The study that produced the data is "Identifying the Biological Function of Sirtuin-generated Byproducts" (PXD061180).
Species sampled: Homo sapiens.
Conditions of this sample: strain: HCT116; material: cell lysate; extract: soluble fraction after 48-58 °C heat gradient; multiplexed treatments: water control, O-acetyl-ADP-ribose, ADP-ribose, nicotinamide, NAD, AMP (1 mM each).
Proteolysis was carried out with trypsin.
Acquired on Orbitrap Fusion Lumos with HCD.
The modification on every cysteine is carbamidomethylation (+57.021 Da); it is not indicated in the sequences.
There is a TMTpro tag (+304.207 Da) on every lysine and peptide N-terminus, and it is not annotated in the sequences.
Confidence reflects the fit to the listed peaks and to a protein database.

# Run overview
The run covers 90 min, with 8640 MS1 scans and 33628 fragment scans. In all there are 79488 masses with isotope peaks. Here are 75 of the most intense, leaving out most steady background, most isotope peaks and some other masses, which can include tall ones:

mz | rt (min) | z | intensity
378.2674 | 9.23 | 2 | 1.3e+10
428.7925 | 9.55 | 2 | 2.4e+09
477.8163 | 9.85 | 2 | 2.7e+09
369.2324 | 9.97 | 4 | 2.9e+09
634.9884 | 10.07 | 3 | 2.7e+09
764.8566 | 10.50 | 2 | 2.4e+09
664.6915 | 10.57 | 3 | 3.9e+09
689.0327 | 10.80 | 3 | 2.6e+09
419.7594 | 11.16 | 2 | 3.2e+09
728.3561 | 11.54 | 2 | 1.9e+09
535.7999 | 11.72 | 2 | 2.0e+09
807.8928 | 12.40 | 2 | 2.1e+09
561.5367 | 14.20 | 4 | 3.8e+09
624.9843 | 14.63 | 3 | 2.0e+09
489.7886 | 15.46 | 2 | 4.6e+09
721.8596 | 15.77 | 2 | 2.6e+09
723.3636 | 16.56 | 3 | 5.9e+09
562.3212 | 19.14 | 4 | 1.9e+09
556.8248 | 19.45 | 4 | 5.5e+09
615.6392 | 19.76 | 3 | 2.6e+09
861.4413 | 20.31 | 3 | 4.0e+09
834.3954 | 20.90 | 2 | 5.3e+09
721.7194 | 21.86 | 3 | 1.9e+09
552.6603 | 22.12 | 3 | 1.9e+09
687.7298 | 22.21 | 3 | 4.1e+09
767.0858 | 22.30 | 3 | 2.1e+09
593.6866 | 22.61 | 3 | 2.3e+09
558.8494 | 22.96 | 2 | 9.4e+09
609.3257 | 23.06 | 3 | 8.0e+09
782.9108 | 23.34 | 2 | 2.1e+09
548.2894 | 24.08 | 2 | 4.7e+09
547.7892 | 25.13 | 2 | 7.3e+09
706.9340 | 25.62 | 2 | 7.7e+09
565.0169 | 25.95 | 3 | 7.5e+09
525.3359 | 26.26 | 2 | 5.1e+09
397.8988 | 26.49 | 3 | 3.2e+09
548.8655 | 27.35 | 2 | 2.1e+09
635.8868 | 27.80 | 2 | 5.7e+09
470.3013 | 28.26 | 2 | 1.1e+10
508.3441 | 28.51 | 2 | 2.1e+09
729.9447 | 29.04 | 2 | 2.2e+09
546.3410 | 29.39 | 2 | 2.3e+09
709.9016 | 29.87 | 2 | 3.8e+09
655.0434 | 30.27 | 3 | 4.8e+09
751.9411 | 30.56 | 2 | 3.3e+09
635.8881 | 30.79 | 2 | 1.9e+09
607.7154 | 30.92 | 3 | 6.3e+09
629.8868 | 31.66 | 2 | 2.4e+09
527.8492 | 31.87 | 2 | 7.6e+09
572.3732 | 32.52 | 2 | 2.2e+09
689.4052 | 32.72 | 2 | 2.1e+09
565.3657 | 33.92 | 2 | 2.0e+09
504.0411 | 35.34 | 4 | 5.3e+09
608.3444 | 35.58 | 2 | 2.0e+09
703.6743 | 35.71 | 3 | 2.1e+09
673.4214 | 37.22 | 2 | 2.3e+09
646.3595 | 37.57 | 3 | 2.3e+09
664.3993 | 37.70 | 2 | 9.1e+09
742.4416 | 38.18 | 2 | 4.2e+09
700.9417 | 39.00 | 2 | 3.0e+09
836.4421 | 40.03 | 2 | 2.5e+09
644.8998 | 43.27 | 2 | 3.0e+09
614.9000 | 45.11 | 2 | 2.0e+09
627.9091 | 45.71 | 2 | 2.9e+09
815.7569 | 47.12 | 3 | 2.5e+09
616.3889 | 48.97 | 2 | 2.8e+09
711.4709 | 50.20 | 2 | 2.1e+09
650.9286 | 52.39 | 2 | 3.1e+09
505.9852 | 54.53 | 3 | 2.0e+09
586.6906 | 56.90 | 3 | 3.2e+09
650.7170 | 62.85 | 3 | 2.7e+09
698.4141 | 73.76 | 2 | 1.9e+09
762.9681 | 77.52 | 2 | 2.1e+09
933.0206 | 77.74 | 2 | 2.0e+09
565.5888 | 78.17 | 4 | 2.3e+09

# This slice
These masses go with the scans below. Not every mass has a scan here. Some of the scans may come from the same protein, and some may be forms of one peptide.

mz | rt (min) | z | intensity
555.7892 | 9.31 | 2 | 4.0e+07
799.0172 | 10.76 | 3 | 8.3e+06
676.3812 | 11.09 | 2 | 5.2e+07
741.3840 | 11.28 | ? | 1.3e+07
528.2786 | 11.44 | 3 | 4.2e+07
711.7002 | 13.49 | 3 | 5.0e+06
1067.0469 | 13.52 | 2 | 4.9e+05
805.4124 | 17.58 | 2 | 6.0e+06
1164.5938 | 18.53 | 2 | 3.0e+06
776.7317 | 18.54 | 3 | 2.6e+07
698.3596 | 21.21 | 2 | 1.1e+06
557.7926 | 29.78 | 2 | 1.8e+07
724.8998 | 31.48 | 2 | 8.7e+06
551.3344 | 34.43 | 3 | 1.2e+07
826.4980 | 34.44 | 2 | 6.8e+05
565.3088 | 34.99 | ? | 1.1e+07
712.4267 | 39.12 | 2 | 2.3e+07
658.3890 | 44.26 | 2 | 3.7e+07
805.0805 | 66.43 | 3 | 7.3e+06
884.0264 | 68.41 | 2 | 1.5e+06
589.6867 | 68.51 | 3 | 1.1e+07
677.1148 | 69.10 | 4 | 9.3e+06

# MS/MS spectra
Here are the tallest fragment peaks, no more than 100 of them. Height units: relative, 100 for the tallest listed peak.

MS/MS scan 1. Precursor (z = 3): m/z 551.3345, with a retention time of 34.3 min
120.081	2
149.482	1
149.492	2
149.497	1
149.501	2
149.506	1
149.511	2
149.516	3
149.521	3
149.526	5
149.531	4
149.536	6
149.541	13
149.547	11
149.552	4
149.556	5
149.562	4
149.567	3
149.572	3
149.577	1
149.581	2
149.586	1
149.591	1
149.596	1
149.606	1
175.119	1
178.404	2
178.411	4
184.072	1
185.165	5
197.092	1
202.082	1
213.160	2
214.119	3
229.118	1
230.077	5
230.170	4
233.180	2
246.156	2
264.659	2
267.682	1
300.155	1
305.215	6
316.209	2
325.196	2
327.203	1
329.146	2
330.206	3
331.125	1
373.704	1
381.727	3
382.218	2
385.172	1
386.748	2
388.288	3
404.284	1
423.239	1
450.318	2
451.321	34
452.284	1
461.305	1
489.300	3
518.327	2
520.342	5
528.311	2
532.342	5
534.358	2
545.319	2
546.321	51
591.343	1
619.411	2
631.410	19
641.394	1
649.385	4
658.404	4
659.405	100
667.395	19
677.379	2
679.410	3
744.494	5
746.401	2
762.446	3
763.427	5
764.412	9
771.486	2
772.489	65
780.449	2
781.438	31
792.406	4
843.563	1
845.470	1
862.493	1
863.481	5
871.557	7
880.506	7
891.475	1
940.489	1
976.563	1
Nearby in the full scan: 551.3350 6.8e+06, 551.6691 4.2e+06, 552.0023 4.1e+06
Proposed peptides:
  PSGILVNDTK - 99%
Fragment annotation:
451.321	y1 +K
667.395	y3 +DT
781.438	y4 +N
880.506	y5 +V
489.300	b2 +PS
546.321	b3 +G
659.405	b4 +I
772.489	b5 +L
871.557	b6 +V
534.358	y2-H2O
267.682	y2-H2O^2
649.385	y3-H2O
325.196	y3-H2O^2
763.427	y4-H2O
764.412	y4-NH3
382.218	y4-H2O^2
862.493	y5-H2O
863.481	y5-NH3
976.563	y6-NH3
528.311	b3-H2O
641.394	b4-H2O
461.305	a2
518.327	a3
631.410	a4
744.494	a5
843.563	a6
185.165	int. LV-CO
202.082	int. ND-CO
213.160	int. LV
214.119	int. VN
230.077	int. ND
327.203	int. LVN
329.146	int. VND
331.125	int. NDT
305.215	cleaved tag

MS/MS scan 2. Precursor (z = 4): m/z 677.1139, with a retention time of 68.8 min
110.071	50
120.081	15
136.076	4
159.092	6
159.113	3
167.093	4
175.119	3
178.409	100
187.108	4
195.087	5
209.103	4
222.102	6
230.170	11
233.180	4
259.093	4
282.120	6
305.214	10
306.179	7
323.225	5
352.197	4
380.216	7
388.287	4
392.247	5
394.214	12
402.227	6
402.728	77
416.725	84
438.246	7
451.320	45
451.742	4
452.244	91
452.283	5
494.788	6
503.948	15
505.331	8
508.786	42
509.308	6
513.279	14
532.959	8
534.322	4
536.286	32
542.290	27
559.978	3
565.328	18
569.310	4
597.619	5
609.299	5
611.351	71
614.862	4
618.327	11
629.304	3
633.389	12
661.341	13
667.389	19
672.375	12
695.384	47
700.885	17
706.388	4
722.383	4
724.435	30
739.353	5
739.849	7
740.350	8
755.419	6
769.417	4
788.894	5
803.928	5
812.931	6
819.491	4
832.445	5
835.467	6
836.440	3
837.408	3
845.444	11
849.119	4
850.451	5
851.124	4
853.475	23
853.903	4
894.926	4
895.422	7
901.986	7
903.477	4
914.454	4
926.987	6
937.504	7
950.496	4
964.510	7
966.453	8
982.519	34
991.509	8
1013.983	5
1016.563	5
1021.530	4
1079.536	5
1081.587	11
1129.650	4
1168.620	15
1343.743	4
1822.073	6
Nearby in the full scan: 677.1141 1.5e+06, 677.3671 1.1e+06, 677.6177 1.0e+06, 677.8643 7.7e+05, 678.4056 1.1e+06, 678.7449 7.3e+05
Proposed peptides:
  FGWHAIIVDGHSVEELCK - 99%
Fragment annotation:
451.320	y1 +K
611.351	y2 +C
306.179	y2^2
724.435	y3 +L
853.475	y4 +E
982.519	y5 +E
1081.587	y6 +V
1168.620	y7 +S
845.444	y12^2
901.986	y13^2 +I
937.504	y14^2 +A
452.283	b1 +F
509.308	b2 +G
695.384	b3 +W
832.445	b4 +H
416.725	b4^2
903.477	b5 +A
452.244	b5^2
1016.563	b6 +I
508.786	b6^2
1129.650	b7 +I
565.328	b7^2
614.862	b8^2 +V
1343.743	b9 +D
672.375	b9^2
700.885	b10^2 +G
769.417	b11^2 +H
513.279	b11^3
812.931	b12^2 +S
542.290	b12^3
926.987	b14^2 +VE
618.327	b14^3
991.509	b15^2 +E
661.341	b15^3
835.467	y4-H2O
964.510	y5-H2O
803.928	b12-H2O^2
667.389	a3
159.113	int. SV-CO
167.093	int. GH-CO
187.108	int. SV
195.087	int. GH
209.103	int. HA
259.093	int. EE
282.120	int. GHS
110.071	immonium H
120.081	immonium F
159.092	immonium W
305.214	cleaved tag

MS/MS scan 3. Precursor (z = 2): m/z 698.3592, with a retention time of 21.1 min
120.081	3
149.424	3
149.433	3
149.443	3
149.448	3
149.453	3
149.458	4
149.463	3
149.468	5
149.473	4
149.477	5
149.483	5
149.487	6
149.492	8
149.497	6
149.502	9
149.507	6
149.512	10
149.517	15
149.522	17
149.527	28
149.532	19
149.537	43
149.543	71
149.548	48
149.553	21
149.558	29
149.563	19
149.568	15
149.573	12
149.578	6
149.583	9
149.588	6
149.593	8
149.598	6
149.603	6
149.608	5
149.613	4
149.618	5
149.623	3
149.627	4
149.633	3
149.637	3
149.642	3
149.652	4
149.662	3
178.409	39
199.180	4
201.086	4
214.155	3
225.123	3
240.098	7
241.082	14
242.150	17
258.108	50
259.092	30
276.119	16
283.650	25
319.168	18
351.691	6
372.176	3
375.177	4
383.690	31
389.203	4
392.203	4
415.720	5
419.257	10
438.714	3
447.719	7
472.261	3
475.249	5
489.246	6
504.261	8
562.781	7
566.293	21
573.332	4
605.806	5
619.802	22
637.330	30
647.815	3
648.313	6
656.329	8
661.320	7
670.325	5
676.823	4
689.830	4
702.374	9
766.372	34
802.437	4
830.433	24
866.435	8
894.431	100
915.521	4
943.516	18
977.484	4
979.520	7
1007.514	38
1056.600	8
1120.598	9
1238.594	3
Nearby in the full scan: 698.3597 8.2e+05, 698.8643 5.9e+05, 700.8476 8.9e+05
Proposed peptides:
  NM[Oxidation]AEQIIQE - 99%
Fragment annotation:
276.119	y2 +QE
389.203	y3 +I
830.433	y7
419.257	b1 +N
566.293	b2 +M[Oxidation]
637.330	b3 +A
766.372	b4 +E
894.431	b5 +Q
1007.514	b6 +I
1120.598	b7 +I
258.108	y2-H2O
259.092	y2-NH3
372.176	y3-NH3
573.332	b3-CH4SO
702.374	b4-CH4SO
943.516	b6-CH4SO
1056.600	b7-CH4SO
866.435	a5
979.520	a6

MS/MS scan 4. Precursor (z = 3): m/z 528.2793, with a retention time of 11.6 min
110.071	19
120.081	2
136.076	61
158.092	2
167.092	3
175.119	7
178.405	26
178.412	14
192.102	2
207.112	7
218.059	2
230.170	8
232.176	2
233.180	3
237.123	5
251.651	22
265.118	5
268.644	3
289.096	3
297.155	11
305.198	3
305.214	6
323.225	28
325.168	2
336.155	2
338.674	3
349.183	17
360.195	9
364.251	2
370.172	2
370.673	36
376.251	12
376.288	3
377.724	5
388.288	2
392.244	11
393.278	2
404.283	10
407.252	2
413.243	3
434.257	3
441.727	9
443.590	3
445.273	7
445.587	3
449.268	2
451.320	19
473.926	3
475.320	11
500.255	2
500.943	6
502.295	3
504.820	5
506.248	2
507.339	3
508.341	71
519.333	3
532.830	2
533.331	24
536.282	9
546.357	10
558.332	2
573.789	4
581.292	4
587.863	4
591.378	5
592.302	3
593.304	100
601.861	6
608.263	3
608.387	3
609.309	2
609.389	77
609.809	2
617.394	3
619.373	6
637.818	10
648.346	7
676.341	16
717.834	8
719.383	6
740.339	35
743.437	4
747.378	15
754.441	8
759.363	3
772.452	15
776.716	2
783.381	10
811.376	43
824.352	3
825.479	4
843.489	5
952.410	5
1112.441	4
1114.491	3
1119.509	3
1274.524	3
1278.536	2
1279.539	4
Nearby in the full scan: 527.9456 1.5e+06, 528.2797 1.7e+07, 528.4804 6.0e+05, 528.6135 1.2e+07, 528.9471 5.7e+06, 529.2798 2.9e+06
Proposed peptides:
  ACGM[Oxidation]AYTGK - 99%
Fragment annotation:
451.320	y1 +K
508.341	y2 +G
609.389	y3 +T
305.198	y3^2
772.452	y4 +Y
843.489	y5 +A
376.251	b1 +A
536.282	b2 +C
593.304	b3 +G
740.339	b4 +M[Oxidation]
811.376	b5 +A
591.378	y3-H2O
754.441	y4-H2O
377.724	y4-H2O^2
825.479	y5-H2O
413.243	y5-H2O^2
676.341	b4-CH4SO
747.378	b5-CH4SO
1114.491	b8-H2O
783.381	a5
218.059	int. CG
237.123	int. YT-CO
265.118	int. YT
336.155	int. AYT
136.076	immonium Y
305.214	cleaved tag

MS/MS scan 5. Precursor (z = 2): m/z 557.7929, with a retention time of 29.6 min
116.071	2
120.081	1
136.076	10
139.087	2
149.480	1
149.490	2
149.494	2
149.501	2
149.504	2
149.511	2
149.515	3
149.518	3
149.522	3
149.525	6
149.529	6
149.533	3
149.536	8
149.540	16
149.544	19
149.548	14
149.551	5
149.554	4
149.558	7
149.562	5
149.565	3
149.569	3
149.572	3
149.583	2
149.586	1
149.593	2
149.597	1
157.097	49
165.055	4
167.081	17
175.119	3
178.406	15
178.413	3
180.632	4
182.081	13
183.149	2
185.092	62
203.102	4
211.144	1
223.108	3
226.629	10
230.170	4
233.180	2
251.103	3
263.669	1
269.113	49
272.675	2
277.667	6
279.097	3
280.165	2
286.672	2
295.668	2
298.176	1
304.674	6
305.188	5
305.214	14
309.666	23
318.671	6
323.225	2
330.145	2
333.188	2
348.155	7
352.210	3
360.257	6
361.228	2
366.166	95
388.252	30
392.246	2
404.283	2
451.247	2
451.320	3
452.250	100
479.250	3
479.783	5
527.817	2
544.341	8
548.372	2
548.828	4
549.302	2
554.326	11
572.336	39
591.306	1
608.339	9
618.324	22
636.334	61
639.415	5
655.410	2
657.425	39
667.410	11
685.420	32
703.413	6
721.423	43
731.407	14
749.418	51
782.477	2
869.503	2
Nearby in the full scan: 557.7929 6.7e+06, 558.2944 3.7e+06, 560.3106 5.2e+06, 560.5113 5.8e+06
Proposed peptides:
  M[Oxidation]PSLPSY - 99%
Fragment annotation:
182.081	y1 +Y
269.113	y2 +S
366.166	y3 +P
479.250	y4 +L
452.250	b1 +M[Oxidation]
549.302	b2 +P
636.334	b3 +S
749.418	b4 +L
251.103	y2-H2O
348.155	y3-H2O
572.336	b3-CH4SO
618.324	b3-H2O
685.420	b4-CH4SO
731.407	b4-H2O
782.477	b5-CH4SO
869.503	b6-CH4SO
608.339	a3
721.423	a4
157.097	int. PS-CO
167.081	int. PS-H2O
183.149	int. LP-CO
185.092	int. PS
211.144	int. LP
280.165	int. PSL-H2O
298.176	int. PSL
136.076	immonium Y
305.214	cleaved tag

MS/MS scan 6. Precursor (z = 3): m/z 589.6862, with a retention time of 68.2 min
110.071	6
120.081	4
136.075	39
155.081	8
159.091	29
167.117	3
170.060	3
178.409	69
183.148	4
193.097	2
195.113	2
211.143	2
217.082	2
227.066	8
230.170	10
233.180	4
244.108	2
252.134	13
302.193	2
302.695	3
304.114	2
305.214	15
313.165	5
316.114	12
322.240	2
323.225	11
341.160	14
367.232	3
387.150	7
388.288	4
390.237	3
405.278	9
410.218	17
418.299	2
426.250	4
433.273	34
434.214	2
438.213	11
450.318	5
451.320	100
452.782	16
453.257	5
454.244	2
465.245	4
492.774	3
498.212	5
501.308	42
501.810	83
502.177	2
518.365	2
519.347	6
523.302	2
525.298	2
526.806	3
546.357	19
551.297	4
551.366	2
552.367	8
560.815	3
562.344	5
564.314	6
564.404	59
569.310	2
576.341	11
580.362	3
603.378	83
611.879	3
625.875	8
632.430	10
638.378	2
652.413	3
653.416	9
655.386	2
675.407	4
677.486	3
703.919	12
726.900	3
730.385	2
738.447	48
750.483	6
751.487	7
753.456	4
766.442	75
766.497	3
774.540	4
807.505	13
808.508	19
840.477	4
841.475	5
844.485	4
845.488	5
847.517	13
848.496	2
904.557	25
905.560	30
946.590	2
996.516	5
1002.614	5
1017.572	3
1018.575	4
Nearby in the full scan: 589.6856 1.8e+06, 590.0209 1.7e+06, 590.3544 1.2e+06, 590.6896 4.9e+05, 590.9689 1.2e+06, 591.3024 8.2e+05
Proposed peptides:
  QLGYPPGWLK - 99%
Fragment annotation:
451.320	y1 +K
564.404	y2 +L
750.483	y3 +W
807.505	y4 +G
904.557	y5 +P
452.782	y5^2
501.308	y6^2 +P
433.273	b1 +Q
546.357	b2 +L
603.378	b3 +G
766.442	b4 +Y
1017.572	b7 +PPG
367.232	y3-NH3^2
845.488	b5-H2O
405.278	a1
518.365	a2
738.447	a4
155.081	int. PG
167.117	int. PP-CO
195.113	int. PP
244.108	int. GW
252.134	int. PPG
341.160	int. PGW
438.213	int. PPGW
454.244	int. PGWL
551.297	int. PPGWL
136.075	immonium Y
159.091	immonium W
305.214	cleaved tag

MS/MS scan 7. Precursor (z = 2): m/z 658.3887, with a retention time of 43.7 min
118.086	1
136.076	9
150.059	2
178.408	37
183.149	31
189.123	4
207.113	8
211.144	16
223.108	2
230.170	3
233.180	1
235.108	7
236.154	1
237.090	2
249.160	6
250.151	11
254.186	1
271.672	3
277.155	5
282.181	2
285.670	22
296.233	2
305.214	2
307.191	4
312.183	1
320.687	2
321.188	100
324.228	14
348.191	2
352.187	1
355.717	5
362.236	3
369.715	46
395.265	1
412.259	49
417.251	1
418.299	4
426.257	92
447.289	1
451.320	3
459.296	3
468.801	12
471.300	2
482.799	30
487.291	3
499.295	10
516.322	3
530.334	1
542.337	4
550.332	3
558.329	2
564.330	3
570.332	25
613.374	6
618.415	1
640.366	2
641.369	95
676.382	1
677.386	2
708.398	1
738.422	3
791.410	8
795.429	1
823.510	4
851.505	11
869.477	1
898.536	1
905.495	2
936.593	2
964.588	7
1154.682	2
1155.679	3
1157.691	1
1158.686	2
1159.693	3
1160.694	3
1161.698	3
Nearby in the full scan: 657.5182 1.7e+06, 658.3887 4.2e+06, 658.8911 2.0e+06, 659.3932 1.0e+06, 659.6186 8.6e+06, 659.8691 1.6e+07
Proposed peptides:
  GHAAPILYAV - 99%
Fragment annotation:
118.086	y1 +V
189.123	y2 +A
352.187	y3 +Y
362.236	b1 +G
499.295	b2 +H
570.332	b3 +A
641.369	b4 +A
738.422	b5 +P
369.715	b5^2
851.505	b6 +I
426.257	b6^2
964.588	b7 +L
482.799	b7^2
564.330	b8^2 +Y
417.251	b6-H2O^2
471.300	a2
542.337	a3
613.374	a4
823.510	a6
936.593	a7
183.149	int. PI-CO
207.113	int. YA-CO
211.144	int. PI
235.108	int. YA
249.160	int. LY-CO
277.155	int. LY
282.181	int. API
324.228	int. PIL
348.191	int. LYA
395.265	int. APIL
487.291	int. PILY
558.329	int. PILYA
136.076	immonium Y
305.214	cleaved tag

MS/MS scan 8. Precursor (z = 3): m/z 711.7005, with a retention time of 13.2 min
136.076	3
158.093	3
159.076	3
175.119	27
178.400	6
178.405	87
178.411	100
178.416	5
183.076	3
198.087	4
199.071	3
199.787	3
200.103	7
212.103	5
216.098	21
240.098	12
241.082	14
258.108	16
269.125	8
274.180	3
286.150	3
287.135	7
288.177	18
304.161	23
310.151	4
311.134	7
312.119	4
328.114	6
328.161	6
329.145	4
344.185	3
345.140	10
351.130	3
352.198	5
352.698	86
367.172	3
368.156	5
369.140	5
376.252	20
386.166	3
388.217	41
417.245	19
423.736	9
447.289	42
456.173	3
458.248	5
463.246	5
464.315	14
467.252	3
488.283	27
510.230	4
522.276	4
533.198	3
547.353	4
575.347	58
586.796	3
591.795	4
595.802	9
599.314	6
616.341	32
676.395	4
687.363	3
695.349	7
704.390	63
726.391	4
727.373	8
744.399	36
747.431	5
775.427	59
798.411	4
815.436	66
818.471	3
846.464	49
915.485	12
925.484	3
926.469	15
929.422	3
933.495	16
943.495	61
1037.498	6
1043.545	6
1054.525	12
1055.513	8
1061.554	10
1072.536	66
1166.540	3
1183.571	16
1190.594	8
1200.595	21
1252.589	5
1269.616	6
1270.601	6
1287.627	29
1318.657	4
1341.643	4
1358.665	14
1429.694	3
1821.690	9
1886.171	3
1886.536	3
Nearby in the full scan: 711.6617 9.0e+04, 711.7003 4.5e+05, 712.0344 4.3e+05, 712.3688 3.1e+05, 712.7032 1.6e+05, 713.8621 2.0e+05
Proposed peptides:
  AAQEAASQEQAQQALER - 99%
Fragment annotation:
175.119	y1 +R
304.161	y2 +E
417.245	y3 +L
488.283	y4 +A
616.341	y5 +Q
744.399	y6 +Q
815.436	y7 +A
943.495	y8 +Q
1072.536	y9 +E
1200.595	y10 +Q
1287.627	y11 +S
1358.665	y12 +A
1429.694	y13 +A
376.252	b1 +A
447.289	b2 +A
575.347	b3 +Q
704.390	b4 +E
775.427	b5 +A
846.464	b6 +A
933.495	b7 +S
1061.554	b8 +Q
1190.594	b9 +E
1318.657	b10 +Q
158.093	y1-NH3
286.150	y2-H2O
287.135	y2-NH3
599.314	y5-NH3
726.391	y6-H2O
727.373	y6-NH3
798.411	y7-NH3
925.484	y8-H2O
926.469	y8-NH3
463.246	y8-H2O^2
1054.525	y9-H2O
1055.513	y9-NH3
1183.571	y10-NH3
591.795	y10-H2O^2
1269.616	y11-H2O
1270.601	y11-NH3
1341.643	y12-NH3
687.363	b4-NH3
915.485	b7-H2O
1043.545	b8-H2O
547.353	a3
676.395	a4
747.431	a5
818.471	a6
159.076	int. AS
198.087	int. SQ-H2O
200.103	int. AQ
216.098	int. SQ
240.098	int. QE-H2O
258.108	int. QE
311.134	int. AQE-H2O
328.161	int. QAQ
329.145	int. AQE
345.140	int. SQE
368.156	int. QEQ-H2O
386.166	int. QEQ

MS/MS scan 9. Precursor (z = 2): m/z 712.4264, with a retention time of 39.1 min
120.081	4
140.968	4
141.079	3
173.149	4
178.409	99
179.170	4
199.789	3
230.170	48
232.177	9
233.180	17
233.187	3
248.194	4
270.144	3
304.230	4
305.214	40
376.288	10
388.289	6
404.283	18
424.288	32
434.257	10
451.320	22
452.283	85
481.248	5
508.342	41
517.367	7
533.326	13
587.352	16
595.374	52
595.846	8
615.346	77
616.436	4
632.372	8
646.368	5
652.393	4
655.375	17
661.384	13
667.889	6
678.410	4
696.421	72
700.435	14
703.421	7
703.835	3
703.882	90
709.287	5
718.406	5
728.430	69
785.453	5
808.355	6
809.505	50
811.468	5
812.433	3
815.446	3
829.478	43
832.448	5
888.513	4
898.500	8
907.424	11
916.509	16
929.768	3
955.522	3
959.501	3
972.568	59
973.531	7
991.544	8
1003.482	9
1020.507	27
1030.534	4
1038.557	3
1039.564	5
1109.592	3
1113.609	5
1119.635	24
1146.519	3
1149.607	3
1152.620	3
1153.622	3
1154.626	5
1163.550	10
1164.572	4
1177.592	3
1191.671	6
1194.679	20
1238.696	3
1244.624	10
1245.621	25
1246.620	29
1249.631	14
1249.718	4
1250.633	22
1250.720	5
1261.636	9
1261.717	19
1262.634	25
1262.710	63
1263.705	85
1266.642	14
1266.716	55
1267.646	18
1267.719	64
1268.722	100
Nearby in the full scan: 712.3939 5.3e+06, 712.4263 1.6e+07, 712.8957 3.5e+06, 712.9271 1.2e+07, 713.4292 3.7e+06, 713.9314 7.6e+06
Proposed peptides:
  FYITSGK - 70%
  something else - 30%
Fragment annotation:
451.320	y1 +K
508.342	y2 +G
595.374	y3 +S
696.421	y4 +T
809.505	y5 +I
972.568	y6 +Y
452.283	b1 +F
615.346	b2 +Y
728.430	b3 +I
829.478	b4 +T
916.509	b5 +S
973.531	b6 +G
678.410	y4-H2O
811.468	b4-H2O
898.500	b5-H2O
955.522	b6-H2O
424.288	a1
587.352	a2
700.435	a3
888.513	a5
703.421	prec-H2O^2
120.081	immonium F
305.214	cleaved tag

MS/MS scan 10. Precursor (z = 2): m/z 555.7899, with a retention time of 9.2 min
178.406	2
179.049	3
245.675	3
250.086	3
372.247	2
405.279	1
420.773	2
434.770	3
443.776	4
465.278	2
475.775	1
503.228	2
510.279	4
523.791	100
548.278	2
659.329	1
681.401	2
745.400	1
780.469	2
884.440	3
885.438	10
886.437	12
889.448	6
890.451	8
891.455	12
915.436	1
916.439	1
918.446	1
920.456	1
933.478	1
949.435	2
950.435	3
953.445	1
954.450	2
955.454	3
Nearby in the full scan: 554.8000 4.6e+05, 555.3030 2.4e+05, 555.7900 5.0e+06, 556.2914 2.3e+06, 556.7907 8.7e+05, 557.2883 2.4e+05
Proposed peptides:
  M[Oxidation]RPGVAC - 75%
  something else - 25%
Fragment annotation:
179.049	y1 +C
250.086	y2 +A
503.228	y5 +PGV
659.329	y6 +R
745.400	b4-NH3
523.791	prec-CH4SO^2

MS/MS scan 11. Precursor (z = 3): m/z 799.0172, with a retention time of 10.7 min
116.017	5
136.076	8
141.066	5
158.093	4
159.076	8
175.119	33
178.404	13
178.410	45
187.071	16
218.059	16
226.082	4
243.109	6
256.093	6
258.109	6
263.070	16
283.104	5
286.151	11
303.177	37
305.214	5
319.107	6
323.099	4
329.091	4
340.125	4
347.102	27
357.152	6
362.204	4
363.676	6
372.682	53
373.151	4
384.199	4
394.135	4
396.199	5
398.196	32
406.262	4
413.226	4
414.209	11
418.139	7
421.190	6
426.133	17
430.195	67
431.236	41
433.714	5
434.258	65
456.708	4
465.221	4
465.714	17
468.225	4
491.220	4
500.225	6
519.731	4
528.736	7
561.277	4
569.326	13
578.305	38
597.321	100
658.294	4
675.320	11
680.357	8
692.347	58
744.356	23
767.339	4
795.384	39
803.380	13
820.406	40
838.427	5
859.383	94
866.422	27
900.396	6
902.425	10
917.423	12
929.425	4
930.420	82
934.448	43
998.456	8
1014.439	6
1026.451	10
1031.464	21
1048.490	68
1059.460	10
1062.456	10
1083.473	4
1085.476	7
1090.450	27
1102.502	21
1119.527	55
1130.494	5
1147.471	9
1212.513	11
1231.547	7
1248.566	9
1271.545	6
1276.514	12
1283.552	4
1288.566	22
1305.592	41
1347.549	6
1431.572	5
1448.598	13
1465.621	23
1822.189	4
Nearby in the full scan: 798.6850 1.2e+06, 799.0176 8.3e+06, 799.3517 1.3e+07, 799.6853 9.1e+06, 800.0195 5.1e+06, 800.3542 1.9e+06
Proposed peptides:
  EYM[Oxidation]DACGEANNQNFQQR - 99%
Fragment annotation:
175.119	y1 +R
303.177	y2 +Q
431.236	y3 +Q
578.305	y4 +F
692.347	y5 +N
820.406	y6 +Q
934.448	y7 +N
1048.490	y8 +N
1119.527	y9 +A
1248.566	y10 +E
1305.592	y11 +G
1465.621	y12 +C
434.258	b1 +E
597.321	b2 +Y
744.356	b3 +M[Oxidation]
859.383	b4 +D
930.420	b5 +A
1090.450	b6 +C
1147.471	b7 +G
1276.514	b8 +E
1347.549	b9 +A
158.093	y1-NH3
286.151	y2-NH3
413.226	y3-H2O
414.209	y3-NH3
561.277	y4-NH3
675.320	y5-NH3
803.380	y6-NH3
917.423	y7-NH3
1031.464	y8-NH3
1102.502	y9-NH3
1231.547	y10-NH3
1288.566	y11-NH3
1448.598	y12-NH3
680.357	b3-CH4SO
795.384	b4-CH4SO
866.422	b5-CH4SO
1026.451	b6-CH4SO
1083.473	b7-CH4SO
1212.513	b8-CH4SO
1283.552	b9-CH4SO
406.262	a1
569.326	a2
902.425	a5
1062.456	a6
159.076	int. DA-CO
187.071	int. DA
218.059	int. CG
243.109	int. NQ
258.109	int. GEA
263.070	int. M[Oxidation]D
347.102	int. DAC
357.152	int. NNQ
418.139	int. ACGE
426.133	int. YM[Oxidation]D
136.076	immonium Y
305.214	cleaved tag

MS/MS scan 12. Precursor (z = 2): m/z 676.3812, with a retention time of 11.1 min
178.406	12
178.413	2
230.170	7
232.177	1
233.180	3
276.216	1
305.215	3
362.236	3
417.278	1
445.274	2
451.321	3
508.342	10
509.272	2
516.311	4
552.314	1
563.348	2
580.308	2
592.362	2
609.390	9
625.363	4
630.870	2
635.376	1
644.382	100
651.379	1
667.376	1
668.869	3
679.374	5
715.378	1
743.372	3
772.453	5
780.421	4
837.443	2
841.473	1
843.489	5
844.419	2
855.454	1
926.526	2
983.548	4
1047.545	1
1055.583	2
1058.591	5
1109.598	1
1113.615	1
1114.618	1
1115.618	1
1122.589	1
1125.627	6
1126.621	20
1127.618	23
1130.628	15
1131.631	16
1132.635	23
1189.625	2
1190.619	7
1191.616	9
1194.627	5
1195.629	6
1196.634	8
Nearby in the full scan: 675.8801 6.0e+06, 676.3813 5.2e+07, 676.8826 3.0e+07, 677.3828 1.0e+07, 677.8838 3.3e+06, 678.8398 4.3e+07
Relative to scan 4, the neutral mass is about 231.07 Da lighter. Shared peaks include that scan's y1, y2, y3, y4 and y5. Moved by the same mass: scan 4's b3 to 362.236 (b1 here), b4 to 509.272 (b2 here), b5 to 580.308 (b3 here).
Proposed peptides:
  GM[Oxidation]AYTGK - 90%
Fragment annotation:
451.321	y1 +K
508.342	y2 +G
609.390	y3 +T
772.453	y4 +Y
843.489	y5 +A
362.236	b1 +G
509.272	b2 +M[Oxidation]
580.308	b3 +A
743.372	b4 +Y
844.419	b5 +T
592.362	y3-NH3
926.526	y6-CH4SO
445.274	b2-CH4SO
516.311	b3-CH4SO
679.374	b4-CH4SO
780.421	b5-CH4SO
837.443	b6-CH4SO
552.314	a3
715.378	a4
644.382	prec-CH4SO^2
667.376	prec-H2O^2
305.215	cleaved tag

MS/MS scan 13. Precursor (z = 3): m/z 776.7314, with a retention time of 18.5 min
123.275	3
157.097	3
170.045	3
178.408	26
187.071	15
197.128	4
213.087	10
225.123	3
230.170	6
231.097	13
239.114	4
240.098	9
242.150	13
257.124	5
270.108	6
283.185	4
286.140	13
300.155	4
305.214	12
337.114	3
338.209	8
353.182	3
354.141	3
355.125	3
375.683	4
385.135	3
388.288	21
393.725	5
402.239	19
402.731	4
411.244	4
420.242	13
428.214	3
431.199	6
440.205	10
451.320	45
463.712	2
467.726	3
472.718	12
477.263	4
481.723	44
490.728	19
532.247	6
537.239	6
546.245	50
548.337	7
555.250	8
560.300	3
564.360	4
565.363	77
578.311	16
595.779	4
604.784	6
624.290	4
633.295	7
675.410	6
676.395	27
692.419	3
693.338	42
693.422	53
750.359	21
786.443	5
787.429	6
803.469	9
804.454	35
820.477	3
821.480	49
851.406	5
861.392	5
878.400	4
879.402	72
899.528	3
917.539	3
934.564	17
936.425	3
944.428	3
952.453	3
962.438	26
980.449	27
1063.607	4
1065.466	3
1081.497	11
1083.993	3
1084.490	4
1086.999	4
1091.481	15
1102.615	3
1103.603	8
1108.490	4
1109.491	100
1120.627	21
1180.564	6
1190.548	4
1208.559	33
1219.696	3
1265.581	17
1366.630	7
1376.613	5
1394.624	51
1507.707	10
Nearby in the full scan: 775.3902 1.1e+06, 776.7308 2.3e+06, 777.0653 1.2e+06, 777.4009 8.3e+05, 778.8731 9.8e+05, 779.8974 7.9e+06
Proposed peptides:
  DGTDGETEVGEIQQNK - 99%
Fragment annotation:
451.320	y1 +K
565.363	y2 +N
283.185	y2^2
693.422	y3 +Q
821.480	y4 +Q
411.244	y4^2
934.564	y5 +I
1063.607	y6 +E
1120.627	y7 +G
1219.696	y8 +V
420.242	b1 +D
477.263	b2 +G
578.311	b3 +T
693.338	b4 +D
750.359	b5 +G
879.402	b6 +E
980.449	b7 +T
1109.491	b8 +E
1208.559	b9 +V
1265.581	b10 +G
1394.624	b11 +E
1507.707	b12 +I
548.337	y2-NH3
675.410	y3-H2O
676.395	y3-NH3
803.469	y4-H2O
804.454	y4-NH3
402.731	y4-NH3^2
917.539	y5-NH3
1102.615	y7-H2O
1103.603	y7-NH3
560.300	b3-H2O
861.392	b6-H2O
962.438	b7-H2O
1091.481	b8-H2O
1190.548	b9-H2O
1376.613	b11-H2O
851.406	a6
952.453	a7
1081.497	a8
1180.564	a9
1366.630	a11
157.097	int. VG
187.071	int. GE
213.087	int. ET-H2O
231.097	int. ET
242.150	int. IQ
257.124	int. QQ
286.140	int. EVG
300.155	int. GEI
428.214	int. GEIQ
305.214	cleaved tag

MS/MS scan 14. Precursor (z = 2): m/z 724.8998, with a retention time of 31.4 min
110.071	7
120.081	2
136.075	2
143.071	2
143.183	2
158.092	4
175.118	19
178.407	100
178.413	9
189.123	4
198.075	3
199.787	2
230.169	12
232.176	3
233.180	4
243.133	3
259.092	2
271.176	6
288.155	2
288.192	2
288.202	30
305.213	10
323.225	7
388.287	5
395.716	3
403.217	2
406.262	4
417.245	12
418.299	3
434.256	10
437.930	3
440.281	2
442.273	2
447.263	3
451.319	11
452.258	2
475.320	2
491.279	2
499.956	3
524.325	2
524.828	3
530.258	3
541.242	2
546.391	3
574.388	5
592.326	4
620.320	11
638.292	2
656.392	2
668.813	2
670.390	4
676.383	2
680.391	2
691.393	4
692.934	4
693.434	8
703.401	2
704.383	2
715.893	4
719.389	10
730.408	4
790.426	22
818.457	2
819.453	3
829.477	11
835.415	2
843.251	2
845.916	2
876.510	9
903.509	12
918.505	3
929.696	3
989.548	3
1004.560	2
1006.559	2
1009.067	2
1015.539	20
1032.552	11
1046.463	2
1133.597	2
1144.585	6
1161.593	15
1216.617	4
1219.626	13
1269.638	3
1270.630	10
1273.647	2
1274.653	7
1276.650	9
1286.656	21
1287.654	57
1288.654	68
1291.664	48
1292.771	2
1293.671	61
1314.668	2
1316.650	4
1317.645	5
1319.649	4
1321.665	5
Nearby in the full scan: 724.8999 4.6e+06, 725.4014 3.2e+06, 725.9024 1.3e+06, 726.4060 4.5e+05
Proposed peptides:
  EGEVALEELR - 99%
Fragment annotation:
175.118	y1 +R
288.202	y2 +L
417.245	y3 +E
730.408	y6 +ALE
829.477	y7 +V
1015.539	y9 +GE
434.256	b1 +E
491.279	b2 +G
620.320	b3 +E
719.389	b4 +V
790.426	b5 +A
903.509	b6 +L
1032.552	b7 +E
1161.593	b8 +E
158.092	y1-NH3
271.176	y2-NH3
406.262	a1
592.326	a3
691.393	a4
1004.560	a7
1133.597	a8
715.893	prec-H2O^2
305.213	cleaved tag

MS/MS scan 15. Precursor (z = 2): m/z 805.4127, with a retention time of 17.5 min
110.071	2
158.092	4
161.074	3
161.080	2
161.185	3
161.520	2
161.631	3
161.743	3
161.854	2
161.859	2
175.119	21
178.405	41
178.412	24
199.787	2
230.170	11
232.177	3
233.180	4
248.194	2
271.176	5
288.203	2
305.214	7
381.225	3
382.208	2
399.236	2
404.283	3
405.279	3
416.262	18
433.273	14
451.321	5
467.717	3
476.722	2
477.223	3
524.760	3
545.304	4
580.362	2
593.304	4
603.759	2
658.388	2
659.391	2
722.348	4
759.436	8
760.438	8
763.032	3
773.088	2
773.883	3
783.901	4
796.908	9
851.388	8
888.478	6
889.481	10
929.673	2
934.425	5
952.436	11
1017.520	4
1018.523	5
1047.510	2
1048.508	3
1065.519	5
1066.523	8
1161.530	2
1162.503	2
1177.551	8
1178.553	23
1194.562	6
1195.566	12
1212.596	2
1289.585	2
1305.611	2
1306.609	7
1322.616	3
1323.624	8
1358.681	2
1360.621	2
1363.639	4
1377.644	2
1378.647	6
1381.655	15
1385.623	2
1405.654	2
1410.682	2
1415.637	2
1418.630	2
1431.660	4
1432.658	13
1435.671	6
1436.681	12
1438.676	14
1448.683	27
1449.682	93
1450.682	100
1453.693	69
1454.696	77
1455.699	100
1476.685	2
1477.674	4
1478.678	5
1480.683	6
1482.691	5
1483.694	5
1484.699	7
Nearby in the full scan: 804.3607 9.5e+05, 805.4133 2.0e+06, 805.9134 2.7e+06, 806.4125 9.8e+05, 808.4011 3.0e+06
Proposed peptides:
  QCEETIEQLR - 99%
Fragment annotation:
175.119	y1 +R
288.203	y2 +L
416.262	y3 +Q
545.304	y4 +E
658.388	y5 +I
759.436	y6 +T
888.478	y7 +E
1017.520	y8 +E
1177.551	y9 +C
433.273	b1 +Q
593.304	b2 +C
722.348	b3 +E
851.388	b4 +E
952.436	b5 +T
1065.519	b6 +I
1194.562	b7 +E
1322.616	b8 +Q
158.092	y1-NH3
271.176	y2-NH3
399.236	y3-NH3
934.425	b5-H2O
1047.510	b6-H2O
405.279	a1
305.214	cleaved tag
1018.523	y8 iso1
1048.508	b6-H2O iso1

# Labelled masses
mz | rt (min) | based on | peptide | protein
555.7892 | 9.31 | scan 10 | M[Oxidation]RPGVAC (uncertain) | RPL9, if the peptide is right
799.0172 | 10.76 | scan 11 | EYM[Oxidation]DACGEANNQNFQQR | ZCCHC8
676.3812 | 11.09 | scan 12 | GM[Oxidation]AYTGK | TKT (or a close relative)
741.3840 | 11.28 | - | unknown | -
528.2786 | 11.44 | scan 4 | ACGM[Oxidation]AYTGK | TKT (or a close relative)
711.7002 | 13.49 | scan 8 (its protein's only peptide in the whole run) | AAQEAASQEQAQQALER | THAP4 (rests on one peptide)
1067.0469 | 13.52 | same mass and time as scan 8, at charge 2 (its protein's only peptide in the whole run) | AAQEAASQEQAQQALER | THAP4 (rests on one peptide)
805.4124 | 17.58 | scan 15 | QCEETIEQLR | ZCCHC8
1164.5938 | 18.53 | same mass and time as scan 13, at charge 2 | DGTDGETEVGEIQQNK | ZCCHC8
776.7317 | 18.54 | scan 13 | DGTDGETEVGEIQQNK | ZCCHC8
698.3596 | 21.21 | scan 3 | NM[Oxidation]AEQIIQE | TKT
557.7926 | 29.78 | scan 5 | M[Oxidation]PSLPSY | TKT
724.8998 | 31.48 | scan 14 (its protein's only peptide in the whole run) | EGEVALEELR | TUFT1 (rests on one peptide)
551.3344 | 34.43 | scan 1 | PSGILVNDTK | ZCCHC8
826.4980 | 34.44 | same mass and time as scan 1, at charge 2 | PSGILVNDTK | ZCCHC8
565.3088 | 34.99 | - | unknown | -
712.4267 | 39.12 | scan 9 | FYITSGK (uncertain) | -
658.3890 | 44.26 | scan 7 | GHAAPILYAV | TKT
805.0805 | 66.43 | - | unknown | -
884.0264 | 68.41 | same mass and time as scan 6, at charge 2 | QLGYPPGWLK | ZCCHC8
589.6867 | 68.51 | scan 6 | QLGYPPGWLK | ZCCHC8
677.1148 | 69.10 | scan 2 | FGWHAIIVDGHSVEELCK | TKT

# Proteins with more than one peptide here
- Scans 1, 6, 11, 13 and 15: 5 peptides of Zinc finger CCHC domain-containing protein 8 (ZCCHC8, Q6NZY4). These scans cover residues 55-64, 80-89, 257-273, 315-324 and 340-355 of its 707 residues.
- Scans 2, 3, 4, 5, 7 and 12: 6 peptides of Transketolase (TKT, P29401). These scans cover residues 76-85, 132-140, 209-226, 265-273 and 303-309 of its 623 residues. 2 of the peptides could also come from a close relative.